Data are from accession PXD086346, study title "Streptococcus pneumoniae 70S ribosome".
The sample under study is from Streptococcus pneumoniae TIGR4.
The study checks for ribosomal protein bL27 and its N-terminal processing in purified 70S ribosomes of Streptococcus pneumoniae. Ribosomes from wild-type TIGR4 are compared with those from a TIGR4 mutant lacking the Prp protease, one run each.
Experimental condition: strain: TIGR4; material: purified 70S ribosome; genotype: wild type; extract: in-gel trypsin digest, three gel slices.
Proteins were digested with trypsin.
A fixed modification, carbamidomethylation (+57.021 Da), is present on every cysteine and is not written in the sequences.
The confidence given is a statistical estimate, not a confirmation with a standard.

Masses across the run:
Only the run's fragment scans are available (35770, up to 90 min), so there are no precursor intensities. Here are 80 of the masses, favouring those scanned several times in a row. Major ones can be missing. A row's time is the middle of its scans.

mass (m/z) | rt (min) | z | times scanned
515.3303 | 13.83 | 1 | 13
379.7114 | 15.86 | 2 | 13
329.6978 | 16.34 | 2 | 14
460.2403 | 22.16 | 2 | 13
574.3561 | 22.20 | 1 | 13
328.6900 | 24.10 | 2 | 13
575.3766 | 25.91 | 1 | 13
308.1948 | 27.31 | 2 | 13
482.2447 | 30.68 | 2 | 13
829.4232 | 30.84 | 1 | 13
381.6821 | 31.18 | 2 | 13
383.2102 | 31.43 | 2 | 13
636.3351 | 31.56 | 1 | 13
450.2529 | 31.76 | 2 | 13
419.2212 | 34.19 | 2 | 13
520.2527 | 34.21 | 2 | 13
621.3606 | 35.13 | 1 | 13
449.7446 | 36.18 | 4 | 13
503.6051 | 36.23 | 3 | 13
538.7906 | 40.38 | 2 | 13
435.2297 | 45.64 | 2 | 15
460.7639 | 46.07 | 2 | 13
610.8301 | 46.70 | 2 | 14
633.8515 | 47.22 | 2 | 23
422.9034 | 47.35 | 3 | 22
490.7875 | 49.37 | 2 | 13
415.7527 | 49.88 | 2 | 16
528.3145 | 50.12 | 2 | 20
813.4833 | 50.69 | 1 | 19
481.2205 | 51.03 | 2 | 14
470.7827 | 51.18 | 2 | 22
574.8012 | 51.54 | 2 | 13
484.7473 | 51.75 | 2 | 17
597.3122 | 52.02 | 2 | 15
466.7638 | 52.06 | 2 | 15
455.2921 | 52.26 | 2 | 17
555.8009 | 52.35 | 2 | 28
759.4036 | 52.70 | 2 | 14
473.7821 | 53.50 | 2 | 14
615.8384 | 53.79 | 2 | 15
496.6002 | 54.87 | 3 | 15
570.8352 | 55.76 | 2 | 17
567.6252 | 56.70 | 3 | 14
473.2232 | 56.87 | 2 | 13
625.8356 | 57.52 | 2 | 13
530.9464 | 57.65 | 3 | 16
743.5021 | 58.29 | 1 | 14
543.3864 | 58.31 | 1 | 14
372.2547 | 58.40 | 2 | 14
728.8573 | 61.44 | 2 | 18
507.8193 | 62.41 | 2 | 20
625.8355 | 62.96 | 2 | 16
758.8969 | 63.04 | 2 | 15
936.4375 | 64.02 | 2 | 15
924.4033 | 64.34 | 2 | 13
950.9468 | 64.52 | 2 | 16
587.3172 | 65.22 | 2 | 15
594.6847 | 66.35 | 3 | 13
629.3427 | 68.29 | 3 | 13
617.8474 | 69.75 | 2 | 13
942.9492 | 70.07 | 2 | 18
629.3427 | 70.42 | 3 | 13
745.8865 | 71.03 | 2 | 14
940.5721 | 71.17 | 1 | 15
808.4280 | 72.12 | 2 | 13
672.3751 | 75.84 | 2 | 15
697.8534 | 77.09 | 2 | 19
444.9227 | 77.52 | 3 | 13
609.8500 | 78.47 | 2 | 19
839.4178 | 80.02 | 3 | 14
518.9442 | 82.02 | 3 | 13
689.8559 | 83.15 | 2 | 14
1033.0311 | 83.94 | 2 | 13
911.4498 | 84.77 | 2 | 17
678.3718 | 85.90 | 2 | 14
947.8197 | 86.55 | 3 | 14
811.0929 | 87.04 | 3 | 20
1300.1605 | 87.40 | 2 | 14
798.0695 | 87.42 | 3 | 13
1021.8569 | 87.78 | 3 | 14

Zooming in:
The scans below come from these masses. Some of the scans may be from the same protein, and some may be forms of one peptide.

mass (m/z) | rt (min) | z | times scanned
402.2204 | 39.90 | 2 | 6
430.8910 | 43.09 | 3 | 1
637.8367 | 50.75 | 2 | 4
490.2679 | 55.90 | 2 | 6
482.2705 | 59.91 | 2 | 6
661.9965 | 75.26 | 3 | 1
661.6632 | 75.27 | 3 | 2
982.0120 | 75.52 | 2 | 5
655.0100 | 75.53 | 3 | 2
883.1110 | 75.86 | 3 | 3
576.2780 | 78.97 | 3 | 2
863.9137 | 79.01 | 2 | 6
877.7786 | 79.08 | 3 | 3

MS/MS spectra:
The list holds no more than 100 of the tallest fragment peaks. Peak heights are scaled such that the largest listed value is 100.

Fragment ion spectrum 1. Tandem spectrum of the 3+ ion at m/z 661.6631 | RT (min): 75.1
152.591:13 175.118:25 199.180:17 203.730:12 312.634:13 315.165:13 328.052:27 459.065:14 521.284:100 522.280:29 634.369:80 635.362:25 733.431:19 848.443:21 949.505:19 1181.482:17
Fragment matches: y1 at 175.118, y5 at 521.284, y6 at 634.369, y7 at 733.431, y9 at 949.505
Match: QKNWEGAGYTDVIGAFAR
Confidence in the match: fairly high, 90%
From: alpha-galactosidase (agaN, A0A0U0PRI9)

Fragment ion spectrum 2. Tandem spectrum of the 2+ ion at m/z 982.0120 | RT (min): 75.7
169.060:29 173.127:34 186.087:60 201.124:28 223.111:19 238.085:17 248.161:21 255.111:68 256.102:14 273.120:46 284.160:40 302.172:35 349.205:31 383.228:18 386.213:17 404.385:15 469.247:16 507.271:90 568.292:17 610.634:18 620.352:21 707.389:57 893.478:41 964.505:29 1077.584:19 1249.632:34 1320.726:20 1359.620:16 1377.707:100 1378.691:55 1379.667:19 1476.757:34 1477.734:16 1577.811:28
Fragment matches: y2 at 248.161, y3 at 349.205, y5 at 507.271, y6 at 620.352, y7 at 707.389, y8 at 893.478, y9 at 964.505, y10 at 1077.584, y12 at 1249.632, y14 at 1377.707, y15 at 1476.757, y16 at 1577.811, b2 at 186.087, b3 at 273.120, b2-NH3 at 169.060, b3-H2O at 255.111, b5-H2O at 469.247, SL-CO internal at 173.127, SL internal at 201.124, SLT-H2O internal at 284.160, SLT internal at 302.172
Match: GQSLTVGAGDLAWSISATTK
Confidence in the match: high, 99%
From: alpha-galactosidase (agaN, A0A0U0PRI9)

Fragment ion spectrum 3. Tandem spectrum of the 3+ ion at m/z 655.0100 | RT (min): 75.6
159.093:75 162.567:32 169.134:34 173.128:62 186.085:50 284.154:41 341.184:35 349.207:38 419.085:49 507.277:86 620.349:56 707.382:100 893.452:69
Same neutral mass as scan 2, at another charge and at about the same time. The peaks in common include that scan's b2, y3, y5 and y7.
Fragment matches: y3 at 349.207, y5 at 507.277, y7 at 707.382, b2 at 186.085, imm(W) at 159.093
Match: GQSLTVGAGDLAWSISATTK
Confidence in the match: low, 60%
From: alpha-galactosidase (agaN, A0A0U0PRI9), if the peptide is right

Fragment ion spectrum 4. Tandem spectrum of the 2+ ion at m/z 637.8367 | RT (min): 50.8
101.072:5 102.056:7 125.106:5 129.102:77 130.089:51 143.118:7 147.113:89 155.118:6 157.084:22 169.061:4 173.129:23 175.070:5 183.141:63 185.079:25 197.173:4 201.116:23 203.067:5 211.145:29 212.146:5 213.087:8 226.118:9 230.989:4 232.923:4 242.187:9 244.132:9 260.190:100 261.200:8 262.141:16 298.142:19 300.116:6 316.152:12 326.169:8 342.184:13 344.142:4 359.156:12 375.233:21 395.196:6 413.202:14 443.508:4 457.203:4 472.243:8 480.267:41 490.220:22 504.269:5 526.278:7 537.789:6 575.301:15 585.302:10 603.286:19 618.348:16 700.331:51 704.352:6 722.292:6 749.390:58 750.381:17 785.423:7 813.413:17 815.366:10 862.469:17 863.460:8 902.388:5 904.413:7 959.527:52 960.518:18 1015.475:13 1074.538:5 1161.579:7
Fragment matches: y1 at 147.113, y5 at 618.348, y6 at 749.390, y7 at 862.469, y8 at 959.527, y8^2+ at 480.267, y9 at 1074.538, y9^2+ at 537.789, y10 at 1161.579, b3 at 316.152, b4 at 413.202, b5 at 526.278, b7 at 785.423, b9 at 1015.475, y1-H2O at 129.102, y2-H2O at 242.187, y4-H2O at 472.243, b3-H2O at 298.142, b4-H2O at 395.196, a2 at 173.129, DPI internal at 326.169, PIM internal at 342.184, KDD internal at 359.156, PIMKDD internal at 700.331
Match: LSDPIMKDDIK
Confidence in the match: high, 99%
From: alpha-galactosidase (agaN, A0A0U0PRI9)

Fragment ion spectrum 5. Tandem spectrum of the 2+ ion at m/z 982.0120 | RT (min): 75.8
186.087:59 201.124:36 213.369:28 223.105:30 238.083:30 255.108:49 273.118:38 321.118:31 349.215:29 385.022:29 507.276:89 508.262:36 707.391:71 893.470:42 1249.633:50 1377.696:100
Same precursor as scan 2 and at about the same time. Shared peaks include scan 2's b2, b3, y5, y7, y8, y12 and y14.
Fragment matches: y5 at 507.276, y7 at 707.391, y8 at 893.470, y12 at 1249.633, y14 at 1377.696, b2 at 186.087, b3 at 273.118, b3-H2O at 255.108, SL internal at 201.124
Match: GQSLTVGAGDLAWSISATTK
Confidence in the match: fairly high, 90%
From: alpha-galactosidase (agaN, A0A0U0PRI9)

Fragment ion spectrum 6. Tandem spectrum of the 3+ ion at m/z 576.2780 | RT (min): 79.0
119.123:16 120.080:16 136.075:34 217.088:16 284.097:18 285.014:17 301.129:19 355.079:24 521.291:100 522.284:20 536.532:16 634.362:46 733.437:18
Against scan 1, this peptide measures about 256.16 Da lighter. The peaks in common include that scan's y5, y6 and y7.
Fragment matches: y5 at 521.291, y6 at 634.362, y7 at 733.437, b2 at 301.129, imm(F) at 120.080, imm(Y) at 136.075
Match: NWEGAGYTDVIGAFAR
Confidence in the match: fairly high, 90%
From: alpha-galactosidase (agaN, A0A0U0PRI9)

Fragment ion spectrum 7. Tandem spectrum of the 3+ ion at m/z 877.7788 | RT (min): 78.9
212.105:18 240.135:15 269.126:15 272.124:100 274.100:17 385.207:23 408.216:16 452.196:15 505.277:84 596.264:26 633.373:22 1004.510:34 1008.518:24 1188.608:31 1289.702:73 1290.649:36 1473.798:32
Fragment matches: y3 at 408.216, y4 at 505.277, y5 at 633.373, y8 at 1004.510, y11 at 1289.702, y13 at 1473.798, b3 at 272.124, b4 at 385.207, PN internal at 212.105
Match: GDVLMTPNGSWAITAINEQKPNFK
Confidence in the match: fairly high, 90%
From: alpha-galactosidase (agaN, A0A0U0PRI9)

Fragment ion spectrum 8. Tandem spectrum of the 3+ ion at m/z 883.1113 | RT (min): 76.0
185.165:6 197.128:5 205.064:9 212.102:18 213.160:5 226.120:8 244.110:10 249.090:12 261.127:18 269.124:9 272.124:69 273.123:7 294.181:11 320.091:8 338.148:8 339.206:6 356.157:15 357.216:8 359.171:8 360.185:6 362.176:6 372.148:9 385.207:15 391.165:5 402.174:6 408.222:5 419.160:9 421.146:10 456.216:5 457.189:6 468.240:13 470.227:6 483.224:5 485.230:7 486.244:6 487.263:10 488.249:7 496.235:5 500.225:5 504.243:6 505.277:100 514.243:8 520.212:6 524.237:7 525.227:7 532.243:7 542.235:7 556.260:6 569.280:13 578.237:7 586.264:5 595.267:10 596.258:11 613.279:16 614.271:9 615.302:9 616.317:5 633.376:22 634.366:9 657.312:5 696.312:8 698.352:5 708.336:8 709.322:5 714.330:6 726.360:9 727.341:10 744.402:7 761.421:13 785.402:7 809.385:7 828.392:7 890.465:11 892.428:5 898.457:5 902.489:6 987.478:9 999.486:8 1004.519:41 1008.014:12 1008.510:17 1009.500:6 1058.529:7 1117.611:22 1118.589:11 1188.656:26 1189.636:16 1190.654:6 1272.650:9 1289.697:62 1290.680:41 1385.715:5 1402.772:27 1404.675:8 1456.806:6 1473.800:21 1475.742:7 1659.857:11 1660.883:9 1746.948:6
Compared with scan 7, the neutral mass is about 16.00 Da heavier. Shared peaks include that scan's b3, b4, y3, y4, y5, y8, y11 and y13.
Fragment matches: y2 at 294.181, y3 at 408.222, y4 at 505.277, y5 at 633.376, y6 at 761.421, y7 at 890.465, y8 at 1004.519, y9 at 1117.611, y10 at 1188.656, y11 at 1289.697, y12 at 1402.772, y13 at 1473.800, y14 at 1659.857, y15 at 1746.948, y16^2+ at 902.489, y18^2+ at 1008.014, y19^2+ at 1058.529, b3 at 272.124, b4 at 385.207, b5 at 532.243, y4-H2O at 487.263, y4-NH3 at 488.249, y6-NH3 at 744.402, y8-NH3 at 987.478, y11-NH3 at 1272.650, y12-NH3 at 1385.715, y13-NH3 at 1456.806, b5-H2O at 514.243, a4 at 357.216, VL-CO internal at 185.165, PN internal at 212.102, VL internal at 213.160, M(ox)T internal at 249.090, LM(ox) internal at 261.127, PNG internal at 269.124, PNGS internal at 356.157, PNF internal at 359.171, LM(ox)T internal at 362.176, GSWA internal at 402.174, PNGSW internal at 542.235, y18^2+ 13C at 1008.510
Match: GDVLM(ox)TPNGSWAITAINEQKPNFK
Confidence in the match: high, 99%
From: alpha-galactosidase (agaN, A0A0U0PRI9)

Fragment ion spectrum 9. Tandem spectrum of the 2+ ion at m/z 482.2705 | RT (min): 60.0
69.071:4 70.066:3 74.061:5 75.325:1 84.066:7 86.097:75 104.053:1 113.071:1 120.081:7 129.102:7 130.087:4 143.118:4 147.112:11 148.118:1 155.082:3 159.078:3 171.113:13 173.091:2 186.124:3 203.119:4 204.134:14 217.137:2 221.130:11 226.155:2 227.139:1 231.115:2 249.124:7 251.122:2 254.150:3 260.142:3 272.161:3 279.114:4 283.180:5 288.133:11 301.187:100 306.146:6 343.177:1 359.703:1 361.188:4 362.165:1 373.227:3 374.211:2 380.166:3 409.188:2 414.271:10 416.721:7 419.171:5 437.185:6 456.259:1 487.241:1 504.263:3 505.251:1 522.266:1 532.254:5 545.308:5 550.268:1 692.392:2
Fragment matches: y1 at 147.112, y2 at 204.134, y3 at 301.187, y4 at 414.271, y5 at 545.308, b2 at 171.113, b3 at 272.161, b5 at 550.268, y1-H2O at 129.102, y1-NH3 at 130.087, y2-H2O at 186.124, y8-H2O^2+ at 416.721, b3-H2O at 254.150, b5-H2O at 532.254, a2 at 143.118, PG internal at 155.082, GT internal at 159.078, TF-CO internal at 221.130, TF-H2O internal at 231.115, TF internal at 249.124, FM-CO internal at 251.122, FM internal at 279.114, GTF-H2O internal at 288.133, GTF internal at 306.146, TFM internal at 380.166, GTFM internal at 437.185, imm(P) at 70.066, imm(T) at 74.061, imm(L/I) at 86.097, imm(M) at 104.053, imm(F) at 120.081, y1 13C at 148.118
Match: IGTFMIPGK
Confidence in the match: high, 99%
From: alpha-galactosidase (agaN, A0A0U0PRI9)

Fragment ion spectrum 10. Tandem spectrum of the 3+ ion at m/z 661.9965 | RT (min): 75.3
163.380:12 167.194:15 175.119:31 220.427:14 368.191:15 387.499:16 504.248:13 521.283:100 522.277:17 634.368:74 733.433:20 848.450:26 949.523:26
Fragment matches: y1 at 175.119, y5 at 521.283, y6 at 634.368, y7 at 733.433, y8 at 848.450, y9 at 949.523, y5-NH3 at 504.248
Match: QKNWEGAGYTDVIGAFAR as its M+1 isotope
Confidence in the match: fairly high, 90%
From: alpha-galactosidase (agaN, A0A0U0PRI9)

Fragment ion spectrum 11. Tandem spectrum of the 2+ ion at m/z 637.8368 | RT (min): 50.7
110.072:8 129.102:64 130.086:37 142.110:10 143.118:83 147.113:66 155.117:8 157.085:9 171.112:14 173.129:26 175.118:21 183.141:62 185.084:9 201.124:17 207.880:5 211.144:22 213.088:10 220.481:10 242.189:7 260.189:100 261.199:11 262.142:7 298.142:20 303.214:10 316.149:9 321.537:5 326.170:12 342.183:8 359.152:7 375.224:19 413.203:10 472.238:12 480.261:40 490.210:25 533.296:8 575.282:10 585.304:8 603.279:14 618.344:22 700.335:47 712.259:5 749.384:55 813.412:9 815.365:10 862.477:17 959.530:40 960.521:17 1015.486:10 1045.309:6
The same precursor as scan 4 and at about the same time. The peaks in common include that scan's b4, b9, y1, y5, y6, y7, y8 and y8^2+.
Fragment matches: y1 at 147.113, y3 at 375.224, y5 at 618.344, y6 at 749.384, y7 at 862.477, y8 at 959.530, y8^2+ at 480.261, b2 at 201.124, b3 at 316.149, b4 at 413.203, b9 at 1015.486, y1-H2O at 129.102, y1-NH3 at 130.086, y4-H2O at 472.238, b3-H2O at 298.142, a2 at 173.129, DPI internal at 326.170, PIM internal at 342.183, PIMKD internal at 585.304, PIMKDD internal at 700.335
Match: LSDPIMKDDIK
Confidence in the match: high, 99%
From: alpha-galactosidase (agaN, A0A0U0PRI9)

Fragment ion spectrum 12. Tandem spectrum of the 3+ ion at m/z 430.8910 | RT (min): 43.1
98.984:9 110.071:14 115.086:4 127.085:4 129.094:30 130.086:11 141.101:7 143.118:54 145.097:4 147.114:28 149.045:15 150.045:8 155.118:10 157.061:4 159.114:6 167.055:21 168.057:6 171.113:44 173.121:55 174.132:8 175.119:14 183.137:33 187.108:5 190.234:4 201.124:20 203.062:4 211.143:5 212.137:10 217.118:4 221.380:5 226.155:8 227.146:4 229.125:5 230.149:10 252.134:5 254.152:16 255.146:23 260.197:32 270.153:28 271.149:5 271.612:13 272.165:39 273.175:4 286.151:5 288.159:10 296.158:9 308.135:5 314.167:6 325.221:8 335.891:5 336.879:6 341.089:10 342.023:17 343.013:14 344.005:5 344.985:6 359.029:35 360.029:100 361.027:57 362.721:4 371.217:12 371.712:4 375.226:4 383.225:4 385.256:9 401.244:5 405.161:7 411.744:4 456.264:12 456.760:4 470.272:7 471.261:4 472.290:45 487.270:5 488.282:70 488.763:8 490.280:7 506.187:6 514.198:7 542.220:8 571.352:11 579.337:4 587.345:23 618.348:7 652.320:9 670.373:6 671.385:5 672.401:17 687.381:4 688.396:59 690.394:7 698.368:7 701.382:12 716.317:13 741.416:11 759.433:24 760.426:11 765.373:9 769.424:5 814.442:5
Compared with scan 11, this peptide measures about 15.99 Da heavier. Shared peaks include scan 11's b2, y1, y3 and y5.
Fragment matches: y1 at 147.114, y2 at 260.197, y3 at 375.226, y5 at 618.348, b2 at 201.124, y1-NH3 at 130.086, y6-CH4SO at 701.382, a3 at 288.159
Match: LSDPIM(ox)KDDIK
Confidence in the match: fairly high, 90%
From: alpha-galactosidase (agaN, A0A0U0PRI9)

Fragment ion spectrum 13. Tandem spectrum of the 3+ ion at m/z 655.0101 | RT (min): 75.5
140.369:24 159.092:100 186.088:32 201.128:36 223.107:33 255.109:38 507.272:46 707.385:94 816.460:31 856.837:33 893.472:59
The same neutral mass as scan 2, at another charge and at about the same time. Shared peaks include scan 2's b2, y5, y7 and y8.
Fragment matches: y5 at 507.272, y7 at 707.385, y8 at 893.472, b2 at 186.088, b3-H2O at 255.109, imm(W) at 159.092
Match: GQSLTVGAGDLAWSISATTK
Confidence in the match: low, 60%
From: alpha-galactosidase (agaN, A0A0U0PRI9), if the peptide is right

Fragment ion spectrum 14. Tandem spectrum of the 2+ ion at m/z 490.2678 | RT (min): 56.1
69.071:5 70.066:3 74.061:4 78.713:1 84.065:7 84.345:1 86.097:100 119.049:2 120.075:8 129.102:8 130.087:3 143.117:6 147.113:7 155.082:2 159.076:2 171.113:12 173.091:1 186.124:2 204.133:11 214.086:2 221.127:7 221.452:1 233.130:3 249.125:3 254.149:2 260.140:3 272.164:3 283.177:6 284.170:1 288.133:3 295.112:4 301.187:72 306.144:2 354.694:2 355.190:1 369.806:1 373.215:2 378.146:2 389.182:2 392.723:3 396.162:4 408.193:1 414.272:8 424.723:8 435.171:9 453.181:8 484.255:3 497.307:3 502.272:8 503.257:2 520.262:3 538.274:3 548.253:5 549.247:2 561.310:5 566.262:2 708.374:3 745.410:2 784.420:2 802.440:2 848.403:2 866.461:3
Compared with scan 9, this peptide measures about 15.99 Da heavier. The peaks in common include that scan's b2, b3, y1, y2, y3 and y4. Shifted by that mass: that scan's b5 to 566.262, y5 to 561.310.
Fragment matches: y1 at 147.113, y2 at 204.133, y3 at 301.187, y4 at 414.272, y5 at 561.310, y6 at 708.374, y6^2+ at 354.694, b2 at 171.113, b3 at 272.164, b5 at 566.262, y1-H2O at 129.102, y1-NH3 at 130.087, y2-H2O at 186.124, y3-H2O at 283.177, y5-CH4SO at 497.307, y8-CH4SO at 802.440, y8-H2O^2+ at 424.723, b3-H2O at 254.149, b5-H2O at 548.253, a2 at 143.117, PG internal at 155.082, GT internal at 159.076, TF-CO internal at 221.127, TF internal at 249.125, GTF-H2O internal at 288.133, FM(ox) internal at 295.112, GTF internal at 306.144, TFM(ox)-H2O internal at 378.146, TFM(ox) internal at 396.162, FM(ox)I internal at 408.193, GTFM(ox) internal at 453.181, imm(P) at 70.066, imm(T) at 74.061, imm(L/I) at 86.097
Match: IGTFM(ox)IPGK
Confidence in the match: high, 99%
From: alpha-galactosidase (agaN, A0A0U0PRI9)

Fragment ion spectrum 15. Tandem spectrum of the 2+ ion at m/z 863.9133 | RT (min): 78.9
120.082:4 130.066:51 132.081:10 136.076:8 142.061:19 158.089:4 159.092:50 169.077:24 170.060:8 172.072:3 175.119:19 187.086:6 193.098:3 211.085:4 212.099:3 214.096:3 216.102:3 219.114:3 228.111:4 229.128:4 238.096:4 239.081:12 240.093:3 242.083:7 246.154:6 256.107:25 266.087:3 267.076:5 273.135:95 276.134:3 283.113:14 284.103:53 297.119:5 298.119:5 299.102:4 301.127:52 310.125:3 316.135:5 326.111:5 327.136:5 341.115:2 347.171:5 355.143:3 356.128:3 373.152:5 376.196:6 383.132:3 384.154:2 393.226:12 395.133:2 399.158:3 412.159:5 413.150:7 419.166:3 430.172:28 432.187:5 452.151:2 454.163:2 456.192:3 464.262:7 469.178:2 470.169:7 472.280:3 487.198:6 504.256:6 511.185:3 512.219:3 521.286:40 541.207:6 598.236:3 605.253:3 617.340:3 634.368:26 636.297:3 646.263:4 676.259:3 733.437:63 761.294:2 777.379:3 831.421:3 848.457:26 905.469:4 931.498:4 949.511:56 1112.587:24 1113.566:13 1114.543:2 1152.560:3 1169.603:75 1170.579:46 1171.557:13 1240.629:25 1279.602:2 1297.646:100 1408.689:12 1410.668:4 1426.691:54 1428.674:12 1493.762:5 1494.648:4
The same neutral mass as scan 6, in a different charge state and at about the same time. Shared peaks include that scan's b2, y5, y6 and y7.
Fragment matches: y1 at 175.119, y2 at 246.154, y3 at 393.226, y4 at 464.262, y5 at 521.286, y6 at 634.368, y7 at 733.437, y8 at 848.457, y9 at 949.511, y10 at 1112.587, y11 at 1169.603, y12 at 1240.629, y13 at 1297.646, y14 at 1426.691, b2 at 301.127, b3 at 430.172, b4 at 487.198, y2-NH3 at 229.128, y3-NH3 at 376.196, y5-NH3 at 504.256, y6-NH3 at 617.340, y8-NH3 at 831.421, y9-H2O at 931.498, y11-NH3 at 1152.560, y14-H2O at 1408.689, b2-H2O at 283.113, b2-NH3 at 284.103, b3-H2O at 412.159, b3-NH3 at 413.150, b4-H2O at 469.178, b4-NH3 at 470.169, b5-NH3 at 541.207, b6-NH3 at 598.236, b7-NH3 at 761.294, a2 at 273.135, AF internal at 219.114, GAF internal at 276.134, GAFA internal at 347.171, WEG-H2O internal at 355.143, WEG internal at 373.152, imm(F) at 120.082, imm(Y) at 136.076, imm(W) at 159.092
Match: NWEGAGYTDVIGAFAR
Confidence in the match: high, 99%
From: alpha-galactosidase (agaN, A0A0U0PRI9)

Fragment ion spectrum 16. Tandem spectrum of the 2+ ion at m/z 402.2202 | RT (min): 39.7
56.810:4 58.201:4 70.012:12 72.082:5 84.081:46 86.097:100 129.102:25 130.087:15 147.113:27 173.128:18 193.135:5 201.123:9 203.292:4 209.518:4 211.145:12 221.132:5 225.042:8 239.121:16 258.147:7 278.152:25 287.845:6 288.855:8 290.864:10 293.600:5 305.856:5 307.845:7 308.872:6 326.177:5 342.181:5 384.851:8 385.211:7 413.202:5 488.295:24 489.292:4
Compared with scan 4, this peptide measures about 471.23 Da lighter. Shared peaks include that scan's b4 and y1. Shifted by that mass: scan 4's y6 to 278.152 (y2 here), y8 to 488.295 (y4 here).
Fragment matches: y1 at 147.113, y2 at 278.152, y4 at 488.295, b2 at 201.123, b4 at 413.202, y1-H2O at 129.102, y1-NH3 at 130.087, a2 at 173.128, a4 at 385.211, PI internal at 211.145, imm(K-NH3) at 84.081, imm(L/I) at 86.097
Match: LSDPIMK
Confidence in the match: high, 98%
From: alpha-galactosidase (agaN, A0A0U0PRI9)

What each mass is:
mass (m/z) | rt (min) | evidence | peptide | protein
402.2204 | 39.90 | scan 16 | LSDPIMK | agaN
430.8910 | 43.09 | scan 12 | LSDPIM(ox)KDDIK | agaN
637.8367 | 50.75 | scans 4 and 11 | LSDPIMKDDIK | agaN
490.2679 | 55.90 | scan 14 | IGTFM(ox)IPGK | agaN
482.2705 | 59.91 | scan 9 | IGTFMIPGK | agaN
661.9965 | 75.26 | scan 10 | QKNWEGAGYTDVIGAFAR as its M+1 isotope | agaN
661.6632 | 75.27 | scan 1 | QKNWEGAGYTDVIGAFAR | agaN
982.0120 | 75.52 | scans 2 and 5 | GQSLTVGAGDLAWSISATTK | agaN
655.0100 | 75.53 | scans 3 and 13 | GQSLTVGAGDLAWSISATTK (uncertain) | agaN, if the peptide is right
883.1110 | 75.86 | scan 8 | GDVLM(ox)TPNGSWAITAINEQKPNFK | agaN
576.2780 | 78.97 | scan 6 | NWEGAGYTDVIGAFAR | agaN
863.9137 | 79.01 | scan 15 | NWEGAGYTDVIGAFAR | agaN
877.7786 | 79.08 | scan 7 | GDVLMTPNGSWAITAINEQKPNFK | agaN

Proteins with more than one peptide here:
- Scans 1, 2, 4, 5, 6, 7, 8, 9, 10, 11, 12, 14, 15 and 16: 7 peptides of alpha-galactosidase (agaN, A0A0U0PRI9). These scans cover residues 751-761, 773-823 and 826-845 of its 946 residues. Scans 3 and 13 may belong here too.